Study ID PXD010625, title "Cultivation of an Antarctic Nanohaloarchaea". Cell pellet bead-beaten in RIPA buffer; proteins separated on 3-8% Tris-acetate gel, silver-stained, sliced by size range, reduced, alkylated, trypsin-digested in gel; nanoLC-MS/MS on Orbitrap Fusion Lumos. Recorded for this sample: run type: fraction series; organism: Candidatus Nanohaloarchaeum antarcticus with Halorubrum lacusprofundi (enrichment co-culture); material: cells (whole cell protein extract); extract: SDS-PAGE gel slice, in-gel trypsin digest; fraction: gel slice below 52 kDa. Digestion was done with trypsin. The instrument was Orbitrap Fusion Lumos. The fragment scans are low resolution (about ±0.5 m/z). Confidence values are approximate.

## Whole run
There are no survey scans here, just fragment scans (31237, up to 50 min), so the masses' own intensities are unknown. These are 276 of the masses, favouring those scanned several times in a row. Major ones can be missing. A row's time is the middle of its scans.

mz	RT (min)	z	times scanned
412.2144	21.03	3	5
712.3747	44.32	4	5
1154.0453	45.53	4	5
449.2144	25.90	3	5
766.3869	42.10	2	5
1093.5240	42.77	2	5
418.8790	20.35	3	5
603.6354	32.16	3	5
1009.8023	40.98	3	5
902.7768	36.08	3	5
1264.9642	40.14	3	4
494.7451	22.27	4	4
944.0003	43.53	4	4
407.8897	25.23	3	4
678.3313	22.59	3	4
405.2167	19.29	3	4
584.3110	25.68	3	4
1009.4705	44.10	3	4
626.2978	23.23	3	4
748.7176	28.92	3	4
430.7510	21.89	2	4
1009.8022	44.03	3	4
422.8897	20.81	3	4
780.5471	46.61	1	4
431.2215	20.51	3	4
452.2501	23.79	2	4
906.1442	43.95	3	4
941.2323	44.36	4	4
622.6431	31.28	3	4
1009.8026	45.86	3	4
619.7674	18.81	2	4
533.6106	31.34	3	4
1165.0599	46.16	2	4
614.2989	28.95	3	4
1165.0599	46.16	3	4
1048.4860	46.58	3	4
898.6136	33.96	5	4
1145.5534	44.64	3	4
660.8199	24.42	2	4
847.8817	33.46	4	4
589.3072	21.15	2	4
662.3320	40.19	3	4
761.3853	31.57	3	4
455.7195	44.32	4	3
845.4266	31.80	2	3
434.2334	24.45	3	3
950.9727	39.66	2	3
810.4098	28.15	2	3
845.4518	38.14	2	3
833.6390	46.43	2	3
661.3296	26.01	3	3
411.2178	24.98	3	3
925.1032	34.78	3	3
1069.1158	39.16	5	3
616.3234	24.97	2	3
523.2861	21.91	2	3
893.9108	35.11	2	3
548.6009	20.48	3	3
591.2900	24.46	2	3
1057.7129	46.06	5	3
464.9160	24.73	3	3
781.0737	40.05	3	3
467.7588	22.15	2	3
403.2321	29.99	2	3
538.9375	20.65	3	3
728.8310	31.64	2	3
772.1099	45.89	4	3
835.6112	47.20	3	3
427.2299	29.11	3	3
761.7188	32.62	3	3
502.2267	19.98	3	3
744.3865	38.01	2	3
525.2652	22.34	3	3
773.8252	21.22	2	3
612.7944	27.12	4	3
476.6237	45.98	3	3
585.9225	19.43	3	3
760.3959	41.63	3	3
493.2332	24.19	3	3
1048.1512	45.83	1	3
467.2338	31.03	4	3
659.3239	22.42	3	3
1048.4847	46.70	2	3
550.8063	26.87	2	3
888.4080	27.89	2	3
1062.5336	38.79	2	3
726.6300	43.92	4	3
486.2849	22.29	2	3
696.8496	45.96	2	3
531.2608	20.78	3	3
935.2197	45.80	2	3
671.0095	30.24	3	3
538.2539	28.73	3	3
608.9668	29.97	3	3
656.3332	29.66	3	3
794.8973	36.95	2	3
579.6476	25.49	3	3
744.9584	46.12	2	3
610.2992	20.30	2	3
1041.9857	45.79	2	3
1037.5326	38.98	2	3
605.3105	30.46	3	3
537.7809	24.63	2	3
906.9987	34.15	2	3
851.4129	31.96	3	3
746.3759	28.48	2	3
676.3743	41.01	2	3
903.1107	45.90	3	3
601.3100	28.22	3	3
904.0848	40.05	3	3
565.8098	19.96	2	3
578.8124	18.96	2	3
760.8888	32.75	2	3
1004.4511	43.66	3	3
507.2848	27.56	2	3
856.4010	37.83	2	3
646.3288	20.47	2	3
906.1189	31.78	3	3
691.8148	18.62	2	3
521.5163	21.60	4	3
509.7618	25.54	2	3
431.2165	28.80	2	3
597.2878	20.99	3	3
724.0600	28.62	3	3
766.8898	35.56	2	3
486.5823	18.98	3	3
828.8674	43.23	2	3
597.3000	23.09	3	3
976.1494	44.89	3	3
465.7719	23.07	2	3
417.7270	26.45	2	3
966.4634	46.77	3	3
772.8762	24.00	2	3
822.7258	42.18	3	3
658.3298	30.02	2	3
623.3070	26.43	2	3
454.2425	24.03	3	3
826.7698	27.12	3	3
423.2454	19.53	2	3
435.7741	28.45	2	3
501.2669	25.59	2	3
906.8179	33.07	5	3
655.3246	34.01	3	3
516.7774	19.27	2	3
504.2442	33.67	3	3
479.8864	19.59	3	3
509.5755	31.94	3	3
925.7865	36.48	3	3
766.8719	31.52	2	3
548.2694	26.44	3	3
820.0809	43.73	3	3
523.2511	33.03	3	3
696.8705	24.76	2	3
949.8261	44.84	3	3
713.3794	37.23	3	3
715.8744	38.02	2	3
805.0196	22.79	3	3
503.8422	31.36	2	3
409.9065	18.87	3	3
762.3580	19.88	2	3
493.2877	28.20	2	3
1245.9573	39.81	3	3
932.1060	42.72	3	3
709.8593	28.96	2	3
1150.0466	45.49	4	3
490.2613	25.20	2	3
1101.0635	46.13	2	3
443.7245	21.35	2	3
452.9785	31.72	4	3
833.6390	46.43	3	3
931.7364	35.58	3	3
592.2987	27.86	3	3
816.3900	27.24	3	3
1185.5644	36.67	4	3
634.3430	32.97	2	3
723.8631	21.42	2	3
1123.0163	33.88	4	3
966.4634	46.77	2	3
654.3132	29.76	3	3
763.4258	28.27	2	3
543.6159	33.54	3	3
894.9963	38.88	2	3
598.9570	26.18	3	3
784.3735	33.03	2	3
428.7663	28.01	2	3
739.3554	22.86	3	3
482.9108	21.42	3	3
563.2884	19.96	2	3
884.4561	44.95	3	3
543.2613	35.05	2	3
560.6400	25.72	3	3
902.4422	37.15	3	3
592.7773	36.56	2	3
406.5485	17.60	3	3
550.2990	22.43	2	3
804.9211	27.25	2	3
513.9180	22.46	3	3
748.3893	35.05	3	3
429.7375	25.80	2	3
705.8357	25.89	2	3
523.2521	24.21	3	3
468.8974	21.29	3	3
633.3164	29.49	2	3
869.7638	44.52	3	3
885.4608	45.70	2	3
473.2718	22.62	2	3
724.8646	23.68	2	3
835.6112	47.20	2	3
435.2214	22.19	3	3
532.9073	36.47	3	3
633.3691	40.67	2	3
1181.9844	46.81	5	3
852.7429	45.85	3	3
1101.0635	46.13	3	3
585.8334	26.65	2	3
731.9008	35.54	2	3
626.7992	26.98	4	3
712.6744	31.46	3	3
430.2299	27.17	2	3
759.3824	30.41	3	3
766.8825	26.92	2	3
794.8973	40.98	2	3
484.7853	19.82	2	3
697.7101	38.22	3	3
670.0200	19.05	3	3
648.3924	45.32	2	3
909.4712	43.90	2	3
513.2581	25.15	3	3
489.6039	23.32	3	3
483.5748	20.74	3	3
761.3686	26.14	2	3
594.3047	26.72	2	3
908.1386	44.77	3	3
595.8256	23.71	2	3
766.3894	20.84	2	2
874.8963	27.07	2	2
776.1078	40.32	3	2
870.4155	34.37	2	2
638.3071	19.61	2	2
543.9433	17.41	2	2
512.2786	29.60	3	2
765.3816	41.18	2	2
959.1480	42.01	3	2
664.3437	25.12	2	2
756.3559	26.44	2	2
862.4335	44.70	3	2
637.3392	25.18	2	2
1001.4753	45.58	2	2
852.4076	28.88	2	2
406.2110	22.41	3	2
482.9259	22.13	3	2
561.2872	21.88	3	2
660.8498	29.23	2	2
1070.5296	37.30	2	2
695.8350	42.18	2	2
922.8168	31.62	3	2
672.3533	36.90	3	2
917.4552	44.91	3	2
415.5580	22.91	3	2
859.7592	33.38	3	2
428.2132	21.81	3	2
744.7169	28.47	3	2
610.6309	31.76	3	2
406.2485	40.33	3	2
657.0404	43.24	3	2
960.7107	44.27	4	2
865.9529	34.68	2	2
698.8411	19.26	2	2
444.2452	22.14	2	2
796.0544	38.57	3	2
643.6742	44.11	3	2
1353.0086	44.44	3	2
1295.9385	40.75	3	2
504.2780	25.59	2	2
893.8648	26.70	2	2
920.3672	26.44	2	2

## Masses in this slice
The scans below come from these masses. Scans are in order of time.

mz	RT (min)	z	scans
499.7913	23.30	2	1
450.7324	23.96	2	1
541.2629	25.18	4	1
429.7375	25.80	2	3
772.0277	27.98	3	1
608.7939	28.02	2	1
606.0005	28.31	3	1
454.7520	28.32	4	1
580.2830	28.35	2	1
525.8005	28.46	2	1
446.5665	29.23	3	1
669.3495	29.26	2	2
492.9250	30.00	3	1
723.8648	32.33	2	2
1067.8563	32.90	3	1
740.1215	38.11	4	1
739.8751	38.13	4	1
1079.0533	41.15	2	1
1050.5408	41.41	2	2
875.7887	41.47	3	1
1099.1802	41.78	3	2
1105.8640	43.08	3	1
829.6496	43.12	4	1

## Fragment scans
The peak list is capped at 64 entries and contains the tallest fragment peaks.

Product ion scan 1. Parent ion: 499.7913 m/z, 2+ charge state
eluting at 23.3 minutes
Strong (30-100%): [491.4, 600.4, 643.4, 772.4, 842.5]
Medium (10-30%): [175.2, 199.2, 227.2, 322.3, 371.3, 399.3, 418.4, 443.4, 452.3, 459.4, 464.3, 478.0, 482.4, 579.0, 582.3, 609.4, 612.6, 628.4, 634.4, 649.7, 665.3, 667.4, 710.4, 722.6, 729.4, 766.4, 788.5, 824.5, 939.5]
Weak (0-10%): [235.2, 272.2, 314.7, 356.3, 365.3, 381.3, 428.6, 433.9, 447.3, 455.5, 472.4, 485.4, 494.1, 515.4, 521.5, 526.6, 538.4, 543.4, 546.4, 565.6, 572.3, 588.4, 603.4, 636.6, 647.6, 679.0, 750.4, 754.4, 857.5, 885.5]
Sequences that fit:
1. RLEPLTNR [0.90]
Fragment annotation: 175.2 (y(1)), 600.4 (y(5)), 729.4 (y(6)), 365.3 (y(6)²⁺), 842.5 (y(7)), 399.3 (b(3)), 609.4 (b(5)), 710.4 (b(6)), 824.5 (b(7)), 272.2 (y(2)-NH3), 485.4 (y(4)-H2O), 582.3 (y(5)-H2O), 381.3 (b(3)-H2O), 371.3 (a(3))

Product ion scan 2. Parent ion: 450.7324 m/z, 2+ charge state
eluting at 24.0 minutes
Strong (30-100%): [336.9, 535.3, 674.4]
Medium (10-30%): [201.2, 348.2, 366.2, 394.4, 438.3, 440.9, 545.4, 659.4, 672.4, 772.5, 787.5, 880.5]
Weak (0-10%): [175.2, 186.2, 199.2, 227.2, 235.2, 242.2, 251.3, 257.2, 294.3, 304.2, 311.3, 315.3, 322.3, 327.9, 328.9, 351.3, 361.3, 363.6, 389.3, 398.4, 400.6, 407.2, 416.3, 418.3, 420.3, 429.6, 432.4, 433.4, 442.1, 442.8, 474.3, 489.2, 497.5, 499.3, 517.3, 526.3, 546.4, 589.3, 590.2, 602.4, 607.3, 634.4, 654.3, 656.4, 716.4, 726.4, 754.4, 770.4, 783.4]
Sequences that fit:
1. DLHPSGFK [0.95]
Fragment annotation: 294.3 (y(2)), 351.3 (y(3)), 438.3 (y(4)), 535.3 (y(5)), 672.4 (y(6)), 336.9 (y(6)²⁺), 366.2 (b(3)), 607.3 (b(6)), 754.4 (b(7)), 420.3 (y(4)-H2O), 517.3 (y(5)-H2O), 654.3 (y(6)-H2O), 348.2 (b(3)-H2O), 589.3 (b(6)-H2O), 201.2 (a(2)), 726.4 (a(7))

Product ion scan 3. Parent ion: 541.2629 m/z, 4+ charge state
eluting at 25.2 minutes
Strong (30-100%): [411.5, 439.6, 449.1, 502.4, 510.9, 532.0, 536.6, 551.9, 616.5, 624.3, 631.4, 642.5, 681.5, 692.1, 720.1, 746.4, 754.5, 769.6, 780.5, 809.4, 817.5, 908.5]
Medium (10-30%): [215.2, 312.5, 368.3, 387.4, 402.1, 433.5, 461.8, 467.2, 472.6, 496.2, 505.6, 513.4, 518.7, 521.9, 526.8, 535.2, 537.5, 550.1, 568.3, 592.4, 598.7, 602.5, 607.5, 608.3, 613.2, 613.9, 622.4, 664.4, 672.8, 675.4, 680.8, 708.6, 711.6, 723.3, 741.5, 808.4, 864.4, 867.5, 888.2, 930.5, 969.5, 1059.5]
Sequences that fit:
1. HDDQQVGKGHELADEDVLR via the M+1 peak [0.99]
Fragment annotation: 387.4 (y(3)), 502.4 (y(4)), 631.4 (y(5)), 746.4 (y(6)), 817.5 (y(7)), 930.5 (y(8)), 1059.5 (y(9)), 720.1 (y(13)²⁺), 769.6 (y(14)²⁺), 496.2 (b(4)), 624.3 (b(5)), 723.3 (b(6)), 780.5 (b(7)), 908.5 (b(8)), 551.9 (b(10)²⁺), 616.5 (b(11)²⁺), 411.5 (b(11)³⁺), 672.8 (b(12)²⁺), 449.1 (b(12)³⁺), 708.6 (b(13)²⁺), 510.9 (b(14)³⁺), 888.2 (b(16)²⁺), 607.5 (b(11)-H2O²⁺), 368.3 (b(3) or b(10)³⁺), 536.6 (precursor-H2O⁴⁺)

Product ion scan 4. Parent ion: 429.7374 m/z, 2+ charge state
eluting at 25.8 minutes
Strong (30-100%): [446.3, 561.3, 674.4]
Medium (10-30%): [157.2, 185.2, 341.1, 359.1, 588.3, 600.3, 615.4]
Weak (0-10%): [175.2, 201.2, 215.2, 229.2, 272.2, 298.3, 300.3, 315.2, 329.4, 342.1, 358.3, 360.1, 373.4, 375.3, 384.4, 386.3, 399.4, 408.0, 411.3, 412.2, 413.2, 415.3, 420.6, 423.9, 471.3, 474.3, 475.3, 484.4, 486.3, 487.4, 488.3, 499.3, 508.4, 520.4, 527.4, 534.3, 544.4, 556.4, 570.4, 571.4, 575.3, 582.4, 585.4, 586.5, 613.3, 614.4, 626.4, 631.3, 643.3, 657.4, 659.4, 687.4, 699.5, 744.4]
Sequences that fit:
1. AIIDAAER [0.80]
Fragment annotation: 175.2 (y(1)), 375.3 (y(3)), 446.3 (y(4)), 561.3 (y(5)), 674.4 (y(6)), 185.2 (b(2)), 298.3 (b(3)), 484.4 (b(5)), 657.4 (y(6)-NH3), 157.2 (a(2) or y(1)-H2O)

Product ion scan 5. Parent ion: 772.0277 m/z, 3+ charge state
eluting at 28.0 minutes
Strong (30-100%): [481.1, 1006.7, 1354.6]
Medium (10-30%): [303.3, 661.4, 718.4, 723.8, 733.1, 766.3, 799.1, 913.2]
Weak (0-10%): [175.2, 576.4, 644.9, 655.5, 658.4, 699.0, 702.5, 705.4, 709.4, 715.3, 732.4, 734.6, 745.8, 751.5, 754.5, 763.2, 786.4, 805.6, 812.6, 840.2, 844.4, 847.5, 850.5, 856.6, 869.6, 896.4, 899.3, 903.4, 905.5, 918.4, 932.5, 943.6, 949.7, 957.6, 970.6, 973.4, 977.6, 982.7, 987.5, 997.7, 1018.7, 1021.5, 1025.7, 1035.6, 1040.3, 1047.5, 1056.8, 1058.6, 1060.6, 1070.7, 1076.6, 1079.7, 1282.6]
Sequences that fit:
1. FADRLDEASAYDVREASDGAR [0.99]
Fragment annotation: 175.2 (y(1)), 303.3 (y(3)), 576.4 (y(6)), 705.4 (y(7)), 481.1 (y(9)²⁺), 655.5 (y(12)²⁺), 699.0 (y(13)²⁺), 734.6 (y(14)²⁺), 799.1 (y(15)²⁺), 856.6 (y(16)²⁺), 913.2 (y(17)²⁺), 661.4 (y(18)³⁺), 718.4 (b(6)), 847.5 (b(7)), 918.4 (b(8)), 1076.6 (b(10)), 1354.6 (b(12)), 805.6 (b(14)²⁺), 905.5 (b(16)²⁺), 1006.7 (b(18)²⁺), 1070.7 (b(20)²⁺), 844.4 (y(8)-NH3), 943.6 (y(9)-NH3), 987.5 (b(9)-H2O), 766.3 (precursor-H2O³⁺)

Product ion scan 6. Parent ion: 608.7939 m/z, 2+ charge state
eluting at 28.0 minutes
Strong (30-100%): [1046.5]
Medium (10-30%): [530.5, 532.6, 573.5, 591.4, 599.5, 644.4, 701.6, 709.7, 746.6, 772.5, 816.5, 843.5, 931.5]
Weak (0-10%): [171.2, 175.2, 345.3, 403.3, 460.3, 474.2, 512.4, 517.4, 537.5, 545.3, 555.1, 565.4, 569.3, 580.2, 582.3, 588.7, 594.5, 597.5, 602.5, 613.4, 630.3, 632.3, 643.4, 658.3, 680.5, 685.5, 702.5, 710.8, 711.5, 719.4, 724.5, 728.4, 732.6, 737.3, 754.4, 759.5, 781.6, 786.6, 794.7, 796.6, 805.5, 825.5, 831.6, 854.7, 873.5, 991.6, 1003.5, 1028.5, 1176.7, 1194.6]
Sequences that fit:
1. AVDDD(cam)ALDAVR [0.40]
2. AVDDDALD(cam)AVR [0.25]
3. AVDD(cam)DALDAVR [0.10]
Positional isomers that this scan does not fully resolve.
Fragment annotation under the best match: 175.2 (y(1)), 345.3 (y(3)), 460.3 (y(4)), 644.4 (y(6)), 816.5 (y(7)), 931.5 (y(8)), 1046.5 (y(9)), 171.2 (b(2)), 1028.5 (y(9)-H2O), 573.5 (y(5) or y(10)²⁺)

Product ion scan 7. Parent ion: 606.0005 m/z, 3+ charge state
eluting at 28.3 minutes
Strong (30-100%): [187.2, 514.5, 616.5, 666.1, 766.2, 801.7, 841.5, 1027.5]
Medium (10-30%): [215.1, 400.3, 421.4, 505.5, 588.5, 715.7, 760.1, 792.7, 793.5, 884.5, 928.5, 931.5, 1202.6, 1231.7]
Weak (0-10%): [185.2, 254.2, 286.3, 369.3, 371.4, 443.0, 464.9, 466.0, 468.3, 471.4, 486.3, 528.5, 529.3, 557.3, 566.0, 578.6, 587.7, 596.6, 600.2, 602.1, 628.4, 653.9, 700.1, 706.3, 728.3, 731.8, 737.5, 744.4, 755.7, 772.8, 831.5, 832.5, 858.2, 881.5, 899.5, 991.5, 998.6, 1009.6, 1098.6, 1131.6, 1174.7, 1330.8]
Sequences that fit:
1. TIATVVGFPHGQHAPGVK [0.99]
Fragment annotation: 400.3 (y(4)), 471.4 (y(5)), 793.5 (y(8)), 1027.5 (y(10)), 514.5 (y(10)²⁺), 1174.7 (y(11)), 1231.7 (y(12)), 616.5 (y(12)²⁺), 1330.8 (y(13)), 666.1 (y(13)²⁺), 715.7 (y(14)²⁺), 766.2 (y(15)²⁺), 801.7 (y(16)²⁺), 858.2 (y(17)²⁺), 215.1 (b(2)), 486.3 (b(5)), 792.7 (y(16)-H2O²⁺), 468.3 (b(5)-H2O), 187.2 (a(2))

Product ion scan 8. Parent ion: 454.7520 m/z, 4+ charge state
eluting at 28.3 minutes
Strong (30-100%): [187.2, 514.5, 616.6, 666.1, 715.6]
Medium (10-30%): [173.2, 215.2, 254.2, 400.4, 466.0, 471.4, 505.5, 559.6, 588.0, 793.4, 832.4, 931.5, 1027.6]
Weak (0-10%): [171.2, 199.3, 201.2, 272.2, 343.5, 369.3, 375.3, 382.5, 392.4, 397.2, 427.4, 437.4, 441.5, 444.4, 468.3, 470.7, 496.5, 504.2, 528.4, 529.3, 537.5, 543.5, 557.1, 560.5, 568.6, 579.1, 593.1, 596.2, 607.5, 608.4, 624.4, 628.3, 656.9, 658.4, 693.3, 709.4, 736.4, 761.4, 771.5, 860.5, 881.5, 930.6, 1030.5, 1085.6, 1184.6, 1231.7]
Same neutral mass as scan 7, in a different charge state and at about the same time. Shared peaks include scan 7's y(5), y(8), y(10), y(10)²⁺, y(12), y(12)²⁺, y(13)²⁺ and y(14)²⁺.
Sequences that fit:
1. TIATVVGFPHGQHAPGVK [0.99]
Fragment annotation: 400.4 (y(4)), 471.4 (y(5)), 608.4 (y(6)), 736.4 (y(7)), 793.4 (y(8)), 930.6 (y(9)), 466.0 (y(9)²⁺), 1027.6 (y(10)), 514.5 (y(10)²⁺), 588.0 (y(11)²⁺), 1231.7 (y(12)), 616.6 (y(12)²⁺), 666.1 (y(13)²⁺), 715.6 (y(14)²⁺), 215.2 (b(2)), 468.3 (b(5)-H2O), 624.4 (b(7)-H2O), 771.5 (b(8)-H2O), 187.2 (a(2))

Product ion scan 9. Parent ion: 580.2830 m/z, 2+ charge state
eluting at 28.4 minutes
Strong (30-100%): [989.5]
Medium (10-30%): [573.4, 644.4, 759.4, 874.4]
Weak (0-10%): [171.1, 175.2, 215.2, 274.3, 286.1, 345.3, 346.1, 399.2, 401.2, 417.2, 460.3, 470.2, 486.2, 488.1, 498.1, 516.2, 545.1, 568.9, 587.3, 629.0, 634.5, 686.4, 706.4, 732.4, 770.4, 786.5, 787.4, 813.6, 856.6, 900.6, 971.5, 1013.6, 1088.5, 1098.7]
Sequences that fit:
1. AVDDDALDAVR [0.99]
Fragment annotation: 175.2 (y(1)), 345.3 (y(3)), 460.3 (y(4)), 573.4 (y(5)), 644.4 (y(6)), 759.4 (y(7)), 874.4 (y(8)), 989.5 (y(9)), 1088.5 (y(10)), 171.1 (b(2)), 286.1 (b(3)), 516.2 (b(5)), 587.3 (b(6)), 971.5 (y(9)-H2O), 787.4 (a(8))

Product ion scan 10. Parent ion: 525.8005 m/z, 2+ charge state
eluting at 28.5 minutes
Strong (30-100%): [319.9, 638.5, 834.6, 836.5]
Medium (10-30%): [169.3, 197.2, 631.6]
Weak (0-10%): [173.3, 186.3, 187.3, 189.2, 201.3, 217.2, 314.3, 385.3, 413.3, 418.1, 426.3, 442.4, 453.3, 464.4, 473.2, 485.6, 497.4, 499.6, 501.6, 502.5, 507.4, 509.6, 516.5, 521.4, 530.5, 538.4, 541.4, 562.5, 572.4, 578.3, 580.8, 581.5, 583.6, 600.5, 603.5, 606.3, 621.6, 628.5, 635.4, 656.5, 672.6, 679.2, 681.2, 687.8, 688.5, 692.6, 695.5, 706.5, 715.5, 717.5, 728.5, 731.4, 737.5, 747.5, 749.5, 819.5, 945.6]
Sequences that fit:
1. SEPVPVAVPR [0.95]
Fragment annotation: 442.4 (y(4)), 541.4 (y(5)), 638.5 (y(6)), 319.9 (y(6)²⁺), 737.5 (y(7)), 834.6 (y(8)), 217.2 (b(2)), 314.3 (b(3)), 413.3 (b(4)), 189.2 (a(2)), 385.3 (a(4))

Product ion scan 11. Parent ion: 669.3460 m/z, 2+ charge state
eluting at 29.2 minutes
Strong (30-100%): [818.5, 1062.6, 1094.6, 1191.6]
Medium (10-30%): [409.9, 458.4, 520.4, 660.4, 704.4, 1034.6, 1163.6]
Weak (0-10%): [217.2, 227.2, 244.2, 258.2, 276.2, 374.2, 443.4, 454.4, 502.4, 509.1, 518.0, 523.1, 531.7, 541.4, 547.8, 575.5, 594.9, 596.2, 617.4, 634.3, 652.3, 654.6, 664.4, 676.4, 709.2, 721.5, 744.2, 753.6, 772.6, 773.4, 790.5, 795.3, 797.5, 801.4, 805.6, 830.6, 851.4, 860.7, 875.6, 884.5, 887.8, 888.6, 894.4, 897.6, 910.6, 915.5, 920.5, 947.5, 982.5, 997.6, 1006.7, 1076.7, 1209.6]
Sequences that fit:
1. SRPLSYNPFEK [0.99]
Fragment annotation: 276.2 (y(2)), 520.4 (y(4)), 634.3 (y(5)), 797.5 (y(6)), 884.5 (y(7)), 997.6 (y(8)), 1094.6 (y(9)), 547.8 (y(9)²⁺), 244.2 (b(2)), 454.4 (b(4)), 541.4 (b(5)), 704.4 (b(6)), 818.5 (b(7)), 409.9 (b(7)²⁺), 915.5 (b(8)), 458.4 (b(8)²⁺), 1062.6 (b(9)), 1191.6 (b(10)), 258.2 (y(2)-H2O), 1076.7 (y(9)-H2O), 227.2 (b(2)-NH3), 801.4 (b(7)-NH3), 897.6 (b(8)-H2O), 676.4 (a(6)), 790.5 (a(7)), 1034.6 (a(9)), 1163.6 (a(10)), 660.4 (precursor-H2O²⁺)

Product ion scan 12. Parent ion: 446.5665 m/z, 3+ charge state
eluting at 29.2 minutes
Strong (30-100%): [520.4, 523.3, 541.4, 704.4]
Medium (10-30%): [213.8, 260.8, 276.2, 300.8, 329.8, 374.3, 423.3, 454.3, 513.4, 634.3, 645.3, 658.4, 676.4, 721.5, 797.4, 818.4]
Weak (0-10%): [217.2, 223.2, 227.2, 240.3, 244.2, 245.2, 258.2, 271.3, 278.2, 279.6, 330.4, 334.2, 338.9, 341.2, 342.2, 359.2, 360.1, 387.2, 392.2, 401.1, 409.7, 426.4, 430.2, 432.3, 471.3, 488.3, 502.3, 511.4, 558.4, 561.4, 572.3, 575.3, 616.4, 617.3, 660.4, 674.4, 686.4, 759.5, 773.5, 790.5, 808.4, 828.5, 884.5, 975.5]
The same neutral mass as scan 11, at another charge and at about the same time. Recurring here: that scan's b(6), b(7), b(7)²⁺, y(2), y(4), y(5), y(6) and y(7).
Sequences that fit:
1. SRPLSYNPFEK [0.99]
Fragment annotation: 276.2 (y(2)), 423.3 (y(3)), 520.4 (y(4)), 260.8 (y(4)²⁺), 634.3 (y(5)), 797.4 (y(6)), 884.5 (y(7)), 244.2 (b(2)), 341.2 (b(3)), 454.3 (b(4)), 541.4 (b(5)), 271.3 (b(5)²⁺), 704.4 (b(6)), 818.4 (b(7)), 409.7 (b(7)²⁺), 258.2 (y(2)-H2O), 502.3 (y(4)-H2O), 616.4 (y(5)-H2O), 227.2 (b(2)-NH3), 686.4 (b(6)-H2O), 426.4 (a(4))

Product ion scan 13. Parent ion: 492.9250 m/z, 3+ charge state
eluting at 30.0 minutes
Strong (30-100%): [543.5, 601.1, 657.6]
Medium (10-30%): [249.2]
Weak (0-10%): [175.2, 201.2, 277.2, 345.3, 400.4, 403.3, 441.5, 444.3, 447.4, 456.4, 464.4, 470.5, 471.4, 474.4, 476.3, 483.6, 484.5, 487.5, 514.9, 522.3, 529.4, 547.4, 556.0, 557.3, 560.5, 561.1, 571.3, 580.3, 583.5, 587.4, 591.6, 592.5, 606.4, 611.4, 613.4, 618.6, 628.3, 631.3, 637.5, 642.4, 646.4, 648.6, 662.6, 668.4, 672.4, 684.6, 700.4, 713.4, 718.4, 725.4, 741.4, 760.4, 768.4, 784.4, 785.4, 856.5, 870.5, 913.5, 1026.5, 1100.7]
Sequences that fit:
1. YLDGFRPGPEGIR [0.99]
Fragment annotation: 175.2 (y(1)), 345.3 (y(3)), 474.4 (y(4)), 571.3 (y(5)), 725.4 (y(7)), 441.5 (y(8)²⁺), 514.9 (y(9)²⁺), 543.5 (y(10)²⁺), 601.1 (y(11)²⁺), 657.6 (y(12)²⁺), 277.2 (b(2)), 249.2 (a(2))

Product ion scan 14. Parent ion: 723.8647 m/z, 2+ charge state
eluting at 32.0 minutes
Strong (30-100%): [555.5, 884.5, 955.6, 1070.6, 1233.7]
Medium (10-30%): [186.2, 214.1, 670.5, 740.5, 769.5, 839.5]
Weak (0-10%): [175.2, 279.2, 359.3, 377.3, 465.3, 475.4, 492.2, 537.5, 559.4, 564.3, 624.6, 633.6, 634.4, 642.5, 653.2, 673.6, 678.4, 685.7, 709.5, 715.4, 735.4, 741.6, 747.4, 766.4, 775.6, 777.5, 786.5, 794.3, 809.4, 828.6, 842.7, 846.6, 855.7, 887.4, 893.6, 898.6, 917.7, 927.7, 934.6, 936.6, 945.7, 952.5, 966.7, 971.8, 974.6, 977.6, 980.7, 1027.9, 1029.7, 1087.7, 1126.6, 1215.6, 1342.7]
Sequences that fit:
1. NVYDADVDPVALR [0.99]
Fragment annotation: 175.2 (y(1)), 555.5 (y(5)), 670.5 (y(6)), 769.5 (y(7)), 884.5 (y(8)), 955.6 (y(9)), 1070.6 (y(10)), 1233.7 (y(11)), 214.1 (b(2)), 377.3 (b(3)), 492.2 (b(4)), 678.4 (b(6)), 777.5 (b(7)), 537.5 (y(5)-H2O), 1215.6 (y(11)-H2O), 186.2 (a(2))

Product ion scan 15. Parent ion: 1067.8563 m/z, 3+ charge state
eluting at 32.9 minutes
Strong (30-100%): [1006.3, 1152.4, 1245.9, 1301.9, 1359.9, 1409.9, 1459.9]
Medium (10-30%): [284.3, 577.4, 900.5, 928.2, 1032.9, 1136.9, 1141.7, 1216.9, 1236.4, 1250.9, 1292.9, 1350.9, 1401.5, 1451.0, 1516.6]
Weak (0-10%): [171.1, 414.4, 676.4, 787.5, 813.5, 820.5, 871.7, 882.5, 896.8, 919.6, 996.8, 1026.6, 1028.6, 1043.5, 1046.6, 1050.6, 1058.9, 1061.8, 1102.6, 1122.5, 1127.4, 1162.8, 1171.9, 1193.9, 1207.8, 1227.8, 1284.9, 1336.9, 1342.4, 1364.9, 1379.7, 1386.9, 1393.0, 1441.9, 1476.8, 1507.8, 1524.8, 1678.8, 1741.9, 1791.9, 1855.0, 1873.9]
Sequences that fit:
1. GIIVTNDGDYEGVISEREILQSHVEDDAK [0.90]
Fragment annotation: 577.4 (y(5)), 676.4 (y(6)), 813.5 (y(7)), 900.5 (y(8)), 1028.6 (y(9)), 1141.7 (y(10)), 1216.9 (y(21)²⁺), 1359.9 (y(24)²⁺), 1409.9 (y(25)²⁺), 1459.9 (y(26)²⁺), 1516.6 (y(27)²⁺), 171.1 (b(2)), 284.3 (b(3)), 882.5 (y(8)-H2O), 1207.8 (y(21)-H2O²⁺), 1236.4 (y(22)-H2O²⁺), 1350.9 (y(24)-H2O²⁺), 1451.0 (y(26)-H2O²⁺), 1401.5 (y(25)-H2O²⁺ or y(25)-NH3²⁺)

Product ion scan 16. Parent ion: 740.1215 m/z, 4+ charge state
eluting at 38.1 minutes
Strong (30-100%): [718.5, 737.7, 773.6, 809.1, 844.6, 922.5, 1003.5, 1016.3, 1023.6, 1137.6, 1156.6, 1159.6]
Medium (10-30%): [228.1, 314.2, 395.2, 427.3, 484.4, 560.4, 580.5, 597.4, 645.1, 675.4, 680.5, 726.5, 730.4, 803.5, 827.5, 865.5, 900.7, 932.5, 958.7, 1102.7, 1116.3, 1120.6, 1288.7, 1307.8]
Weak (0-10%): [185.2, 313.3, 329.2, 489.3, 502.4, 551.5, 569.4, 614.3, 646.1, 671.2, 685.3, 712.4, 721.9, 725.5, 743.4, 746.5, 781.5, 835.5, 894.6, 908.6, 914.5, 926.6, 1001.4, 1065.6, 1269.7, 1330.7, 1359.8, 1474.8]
Sequences that fit:
1. LAEIGIETVDDLAAADAEGVAEGASVGEKR via the M+1 peak [0.99]
Fragment annotation: 489.3 (y(4)), 675.4 (y(6)), 746.5 (y(7)), 803.5 (y(8)), 932.5 (y(9)), 1003.5 (y(10)), 502.4 (y(10)²⁺), 1102.7 (y(11)), 1159.6 (y(12)), 580.5 (y(12)²⁺), 1288.7 (y(13)), 645.1 (y(13)²⁺), 1359.8 (y(14)), 680.5 (y(14)²⁺), 1474.8 (y(15)), 737.7 (y(15)²⁺), 773.6 (y(16)²⁺), 809.1 (y(17)²⁺), 844.6 (y(18)²⁺), 958.7 (y(20)²⁺), 1016.3 (y(21)²⁺), 1065.6 (y(22)²⁺), 1116.3 (y(23)²⁺), 185.2 (b(2)), 314.2 (b(3)), 427.3 (b(4)), 484.4 (b(5)), 597.4 (b(6)), 726.5 (b(7)), 827.5 (b(8)), 926.6 (b(9)), 1156.6 (b(11)), 1269.7 (b(12)), 914.5 (y(9)-H2O), 908.6 (b(9)-H2O), 1023.6 (b(10)-H2O), 569.4 (a(6))

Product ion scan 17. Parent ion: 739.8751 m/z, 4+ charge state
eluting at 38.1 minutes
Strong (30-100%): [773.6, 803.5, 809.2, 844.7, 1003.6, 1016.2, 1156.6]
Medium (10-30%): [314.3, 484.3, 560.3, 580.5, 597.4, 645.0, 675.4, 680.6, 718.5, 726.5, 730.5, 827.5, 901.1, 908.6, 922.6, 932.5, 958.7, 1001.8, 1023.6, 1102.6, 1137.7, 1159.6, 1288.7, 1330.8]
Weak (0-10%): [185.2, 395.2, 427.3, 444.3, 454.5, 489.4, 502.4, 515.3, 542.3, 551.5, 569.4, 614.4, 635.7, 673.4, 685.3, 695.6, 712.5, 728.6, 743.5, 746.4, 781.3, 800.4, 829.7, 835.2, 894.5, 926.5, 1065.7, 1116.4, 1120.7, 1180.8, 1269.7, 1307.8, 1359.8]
Sequences that fit:
1. LAEIGIETVDDLAAADAEGVAEGASVGEKR [0.99]
Fragment annotation: 489.4 (y(4)), 675.4 (y(6)), 746.4 (y(7)), 803.5 (y(8)), 932.5 (y(9)), 1003.6 (y(10)), 502.4 (y(10)²⁺), 1102.6 (y(11)), 1159.6 (y(12)), 580.5 (y(12)²⁺), 1288.7 (y(13)), 645.0 (y(13)²⁺), 1359.8 (y(14)), 680.6 (y(14)²⁺), 773.6 (y(16)²⁺), 809.2 (y(17)²⁺), 844.7 (y(18)²⁺), 901.1 (y(19)²⁺), 958.7 (y(20)²⁺), 1016.2 (y(21)²⁺), 1065.7 (y(22)²⁺), 1116.4 (y(23)²⁺), 1180.8 (y(24)²⁺), 185.2 (b(2)), 314.3 (b(3)), 427.3 (b(4)), 484.3 (b(5)), 597.4 (b(6)), 726.5 (b(7)), 827.5 (b(8)), 926.5 (b(9)), 1156.6 (b(11)), 1269.7 (b(12)), 835.2 (b(17)²⁺), 908.6 (b(9)-H2O), 1023.6 (b(10)-H2O), 569.4 (a(6))

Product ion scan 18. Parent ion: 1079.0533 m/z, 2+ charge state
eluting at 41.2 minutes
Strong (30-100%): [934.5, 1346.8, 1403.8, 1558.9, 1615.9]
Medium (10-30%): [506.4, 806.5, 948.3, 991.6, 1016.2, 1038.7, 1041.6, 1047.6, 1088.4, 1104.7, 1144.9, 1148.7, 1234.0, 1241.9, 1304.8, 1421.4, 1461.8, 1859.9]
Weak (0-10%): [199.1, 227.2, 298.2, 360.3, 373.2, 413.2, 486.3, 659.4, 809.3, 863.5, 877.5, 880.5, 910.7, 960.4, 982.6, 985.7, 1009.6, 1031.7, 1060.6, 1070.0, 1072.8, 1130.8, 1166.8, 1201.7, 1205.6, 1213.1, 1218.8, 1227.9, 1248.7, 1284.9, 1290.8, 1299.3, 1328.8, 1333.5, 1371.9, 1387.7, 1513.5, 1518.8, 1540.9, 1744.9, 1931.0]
Sequences that fit:
1. ILADE(cam)PDPTTLGAFWLANR [0.60]
2. ILADEPD(cam)PTTLGAFWLANR [0.10]
Positional isomers that this scan does not fully resolve.
Fragment annotation under the best match: 360.3 (y(3)), 659.4 (y(5)), 806.5 (y(6)), 877.5 (y(7)), 934.5 (y(8)), 1047.6 (y(9)), 1148.7 (y(10)), 1346.8 (y(12)), 1461.8 (y(13)), 1558.9 (y(14)), 1744.9 (y(15)), 1859.9 (y(16)), 1931.0 (y(17)), 227.2 (b(2)), 298.2 (b(3)), 413.2 (b(4)), 1009.6 (b(9)), 1130.8 (y(10)-H2O), 1328.8 (y(12)-H2O), 1540.9 (y(14)-H2O), 991.6 (b(9)-H2O), 1205.6 (b(11)-H2O), 199.1 (a(2)), 880.5 (a(8))

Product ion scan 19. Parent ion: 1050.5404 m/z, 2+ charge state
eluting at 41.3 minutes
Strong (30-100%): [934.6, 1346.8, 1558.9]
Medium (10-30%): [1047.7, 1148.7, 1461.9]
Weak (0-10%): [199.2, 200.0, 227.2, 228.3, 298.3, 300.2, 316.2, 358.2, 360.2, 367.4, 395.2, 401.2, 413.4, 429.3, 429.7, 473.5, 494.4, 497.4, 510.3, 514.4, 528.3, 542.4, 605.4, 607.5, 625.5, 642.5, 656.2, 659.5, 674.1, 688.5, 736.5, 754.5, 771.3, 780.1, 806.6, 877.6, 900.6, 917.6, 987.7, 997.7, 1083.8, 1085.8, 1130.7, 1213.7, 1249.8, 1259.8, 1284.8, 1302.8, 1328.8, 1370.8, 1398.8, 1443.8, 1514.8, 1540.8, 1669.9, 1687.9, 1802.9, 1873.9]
Sequences that fit:
1. ILADEPDPTTLGAFWLANR [0.99]
Fragment annotation: 360.2 (y(3)), 473.5 (y(4)), 659.5 (y(5)), 806.6 (y(6)), 877.6 (y(7)), 934.6 (y(8)), 1047.7 (y(9)), 1148.7 (y(10)), 1249.8 (y(11)), 1346.8 (y(12)), 674.1 (y(12)²⁺), 1461.9 (y(13)), 1558.9 (y(14)), 780.1 (y(14)²⁺), 1687.9 (y(15)), 1802.9 (y(16)), 1873.9 (y(17)), 227.2 (b(2)), 413.4 (b(4)), 542.4 (b(5)), 754.5 (b(7)), 1130.7 (y(10)-H2O), 1328.8 (y(12)-H2O), 1443.8 (y(13)-H2O), 1540.8 (y(14)-H2O), 1669.9 (y(15)-H2O), 736.5 (b(7)-H2O), 199.2 (a(2)), 514.4 (a(5))

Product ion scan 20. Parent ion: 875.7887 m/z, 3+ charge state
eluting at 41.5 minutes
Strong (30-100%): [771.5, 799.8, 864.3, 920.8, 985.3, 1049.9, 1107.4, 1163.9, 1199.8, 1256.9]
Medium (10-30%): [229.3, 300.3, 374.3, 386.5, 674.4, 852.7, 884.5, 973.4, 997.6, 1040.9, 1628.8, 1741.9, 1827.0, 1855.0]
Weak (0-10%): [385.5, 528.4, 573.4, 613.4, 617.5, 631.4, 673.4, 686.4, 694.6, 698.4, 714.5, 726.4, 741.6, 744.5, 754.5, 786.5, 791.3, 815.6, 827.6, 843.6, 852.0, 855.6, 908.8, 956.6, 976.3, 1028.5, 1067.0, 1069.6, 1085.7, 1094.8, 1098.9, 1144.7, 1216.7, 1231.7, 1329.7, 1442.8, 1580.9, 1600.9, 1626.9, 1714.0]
Sequences that fit:
1. IDALDEELEPLRSFILPGGGEAGAR [0.99]
Fragment annotation: 374.3 (y(4)), 617.5 (y(7)), 674.4 (y(8)), 771.5 (y(9)), 386.5 (y(9)²⁺), 884.5 (y(10)), 997.6 (y(11)), 1144.7 (y(12)), 1231.7 (y(13)), 694.6 (y(14)²⁺), 799.8 (y(16)²⁺), 864.3 (y(17)²⁺), 920.8 (y(18)²⁺), 985.3 (y(19)²⁺), 1049.9 (y(20)²⁺), 1107.4 (y(21)²⁺), 1163.9 (y(22)²⁺), 1256.9 (y(24)²⁺), 229.3 (b(2)), 300.3 (b(3)), 528.4 (b(5)), 786.5 (b(7)), 1028.5 (b(9)), 741.6 (b(13)²⁺), 1628.8 (b(14)), 1741.9 (b(15)), 1855.0 (b(16)), 754.5 (y(9)-NH3), 1580.9 (y(16)-NH3), 1040.9 (y(20)-H2O²⁺), 1098.9 (y(21)-NH3²⁺), 1714.0 (a(15))

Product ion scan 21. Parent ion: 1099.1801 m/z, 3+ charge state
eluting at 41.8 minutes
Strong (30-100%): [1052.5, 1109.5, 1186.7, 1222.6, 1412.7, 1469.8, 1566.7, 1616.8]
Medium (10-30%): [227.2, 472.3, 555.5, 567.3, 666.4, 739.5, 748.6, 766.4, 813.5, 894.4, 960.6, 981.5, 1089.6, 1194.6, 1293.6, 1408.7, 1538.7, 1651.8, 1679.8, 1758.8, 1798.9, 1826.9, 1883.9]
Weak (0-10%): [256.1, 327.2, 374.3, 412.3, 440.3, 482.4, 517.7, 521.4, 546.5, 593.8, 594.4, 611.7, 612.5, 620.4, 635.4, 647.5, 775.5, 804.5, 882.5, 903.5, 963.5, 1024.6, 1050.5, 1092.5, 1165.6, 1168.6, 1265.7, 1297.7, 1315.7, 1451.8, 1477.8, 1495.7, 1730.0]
Sequences that fit:
1. RAEDYMQSAGIADSALFGPEPEFFVFDSAK [0.99]
Fragment annotation: 567.3 (y(5)), 666.4 (y(6)), 813.5 (y(7)), 960.6 (y(8)), 1089.6 (y(9)), 1186.7 (y(10)), 593.8 (y(10)²⁺), 1412.7 (y(12)), 1469.8 (y(13)), 1616.8 (y(14)), 1730.0 (y(15)), 472.3 (b(4)), 635.4 (b(5)), 766.4 (b(6)), 894.4 (b(7)), 981.5 (b(8)), 1052.5 (b(9)), 1109.5 (b(10)), 555.5 (b(10)²⁺), 1222.6 (b(11)), 1293.6 (b(12)), 647.5 (b(12)²⁺), 1408.7 (b(13)), 1495.7 (b(14)), 748.6 (b(14)²⁺), 1566.7 (b(15)), 1679.8 (b(16)), 1826.9 (b(17)), 1883.9 (b(18)), 1297.7 (y(11)-H2O), 1451.8 (y(13)-H2O), 963.5 (b(8)-H2O), 1092.5 (b(10)-NH3), 1477.8 (b(14)-H2O), 739.5 (b(14)-H2O²⁺), 1024.6 (a(9)), 1194.6 (a(11)), 1538.7 (a(15)), 1651.8 (a(16)), 1798.9 (a(17)), 1315.7 (y(11) or b(24)²⁺)

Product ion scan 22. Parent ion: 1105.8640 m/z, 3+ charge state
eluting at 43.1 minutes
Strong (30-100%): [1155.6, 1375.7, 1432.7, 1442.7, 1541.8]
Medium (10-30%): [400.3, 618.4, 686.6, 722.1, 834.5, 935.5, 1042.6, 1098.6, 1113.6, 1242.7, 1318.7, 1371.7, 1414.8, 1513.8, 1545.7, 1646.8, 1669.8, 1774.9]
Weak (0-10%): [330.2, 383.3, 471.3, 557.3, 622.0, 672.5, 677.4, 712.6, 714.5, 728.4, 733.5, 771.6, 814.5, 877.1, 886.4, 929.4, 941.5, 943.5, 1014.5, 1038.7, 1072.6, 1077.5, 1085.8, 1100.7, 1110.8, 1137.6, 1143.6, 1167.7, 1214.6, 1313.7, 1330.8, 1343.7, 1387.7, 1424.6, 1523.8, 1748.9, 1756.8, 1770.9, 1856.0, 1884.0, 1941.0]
Sequences that fit:
1. LDASEAAREVAEEAVQTLGGYGYTTDFAPQR [0.99]
Fragment annotation: 400.3 (y(3)), 471.3 (y(4)), 618.4 (y(5)), 733.5 (y(6)), 834.5 (y(7)), 935.5 (y(8)), 1098.6 (y(9)), 1155.6 (y(10)), 1318.7 (y(11)), 1375.7 (y(12)), 1432.7 (y(13)), 1545.7 (y(14)), 1646.8 (y(15)), 1774.9 (y(16)), 814.5 (b(8)), 943.5 (b(9)), 1042.6 (b(10)), 1113.6 (b(11)), 557.3 (b(11)²⁺), 1242.7 (b(12)), 622.0 (b(12)²⁺), 1371.7 (b(13)), 686.6 (b(13)²⁺), 1442.7 (b(14)), 722.1 (b(14)²⁺), 1541.8 (b(15)), 771.6 (b(15)²⁺), 1669.8 (b(16)), 1770.9 (b(17)), 1884.0 (b(18)), 1941.0 (b(19)), 383.3 (y(3)-NH3), 1756.8 (y(16)-H2O), 1424.6 (b(14)-H2O), 1523.8 (b(15)-H2O), 877.1 (b(17)-H2O²⁺), 1100.7 (b(22)-H2O²⁺), 1214.6 (a(12)), 1343.7 (a(13)), 1513.8 (a(15))

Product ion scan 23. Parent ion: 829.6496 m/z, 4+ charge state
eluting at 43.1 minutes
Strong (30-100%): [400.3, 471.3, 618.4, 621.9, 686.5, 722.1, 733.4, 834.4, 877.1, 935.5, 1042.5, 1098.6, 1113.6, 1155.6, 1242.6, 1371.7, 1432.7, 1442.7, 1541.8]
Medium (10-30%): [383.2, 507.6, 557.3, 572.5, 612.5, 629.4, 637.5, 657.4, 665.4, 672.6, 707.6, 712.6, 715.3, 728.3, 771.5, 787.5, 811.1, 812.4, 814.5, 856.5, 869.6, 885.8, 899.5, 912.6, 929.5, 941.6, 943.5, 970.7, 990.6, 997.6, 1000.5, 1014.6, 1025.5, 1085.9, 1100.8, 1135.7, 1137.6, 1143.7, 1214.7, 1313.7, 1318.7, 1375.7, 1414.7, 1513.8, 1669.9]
The same neutral mass as scan 22, in a different charge state and at about the same time. The peaks in common include scan 22's y(6), y(7), y(8), y(9), y(10), y(11), y(12) and y(13).
Sequences that fit:
1. LDASEAAREVAEEAVQTLGGYGYTTDFAPQR [0.99]
Fragment annotation: 400.3 (y(3)), 471.3 (y(4)), 618.4 (y(5)), 733.4 (y(6)), 834.4 (y(7)), 935.5 (y(8)), 1098.6 (y(9)), 1155.6 (y(10)), 1318.7 (y(11)), 1375.7 (y(12)), 1432.7 (y(13)), 814.5 (b(8)), 943.5 (b(9)), 1042.5 (b(10)), 1113.6 (b(11)), 557.3 (b(11)²⁺), 1242.6 (b(12)), 621.9 (b(12)²⁺), 1371.7 (b(13)), 686.5 (b(13)²⁺), 1442.7 (b(14)), 722.1 (b(14)²⁺), 1541.8 (b(15)), 771.5 (b(15)²⁺), 1669.9 (b(16)), 383.2 (y(3)-NH3), 1025.5 (b(10)-NH3), 877.1 (b(17)-H2O²⁺), 990.6 (b(20)-H2O²⁺), 1100.8 (b(22)-H2O²⁺), 1014.6 (a(10)), 1214.7 (a(12)), 1137.6 (y(21)²⁺ or y(10)-H2O)

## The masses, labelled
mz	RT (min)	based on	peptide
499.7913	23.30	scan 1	RLEPLTNR
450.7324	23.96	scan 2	DLHPSGFK
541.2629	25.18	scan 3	HDDQQVGKGHELADEDVLR via the M+1 peak
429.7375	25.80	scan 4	AIIDAAER (uncertain)
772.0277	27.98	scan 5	FADRLDEASAYDVREASDGAR
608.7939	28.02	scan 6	AVDDD(cam)ALDAVR (only a guess)
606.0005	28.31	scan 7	TIATVVGFPHGQHAPGVK
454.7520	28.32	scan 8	TIATVVGFPHGQHAPGVK
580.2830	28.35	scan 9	AVDDDALDAVR
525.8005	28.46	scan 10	SEPVPVAVPR
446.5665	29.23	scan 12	SRPLSYNPFEK
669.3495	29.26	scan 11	SRPLSYNPFEK
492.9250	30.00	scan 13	YLDGFRPGPEGIR
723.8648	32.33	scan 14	NVYDADVDPVALR
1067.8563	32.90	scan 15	GIIVTNDGDYEGVISEREILQSHVEDDAK
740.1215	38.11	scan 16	LAEIGIETVDDLAAADAEGVAEGASVGEKR via the M+1 peak
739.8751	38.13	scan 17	LAEIGIETVDDLAAADAEGVAEGASVGEKR
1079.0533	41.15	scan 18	ILADE(cam)PDPTTLGAFWLANR (uncertain)
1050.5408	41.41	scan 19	ILADEPDPTTLGAFWLANR
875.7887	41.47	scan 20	IDALDEELEPLRSFILPGGGEAGAR
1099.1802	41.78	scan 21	RAEDYMQSAGIADSALFGPEPEFFVFDSAK
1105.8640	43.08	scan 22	LDASEAAREVAEEAVQTLGGYGYTTDFAPQR
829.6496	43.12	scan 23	LDASEAAREVAEEAVQTLGGYGYTTDFAPQR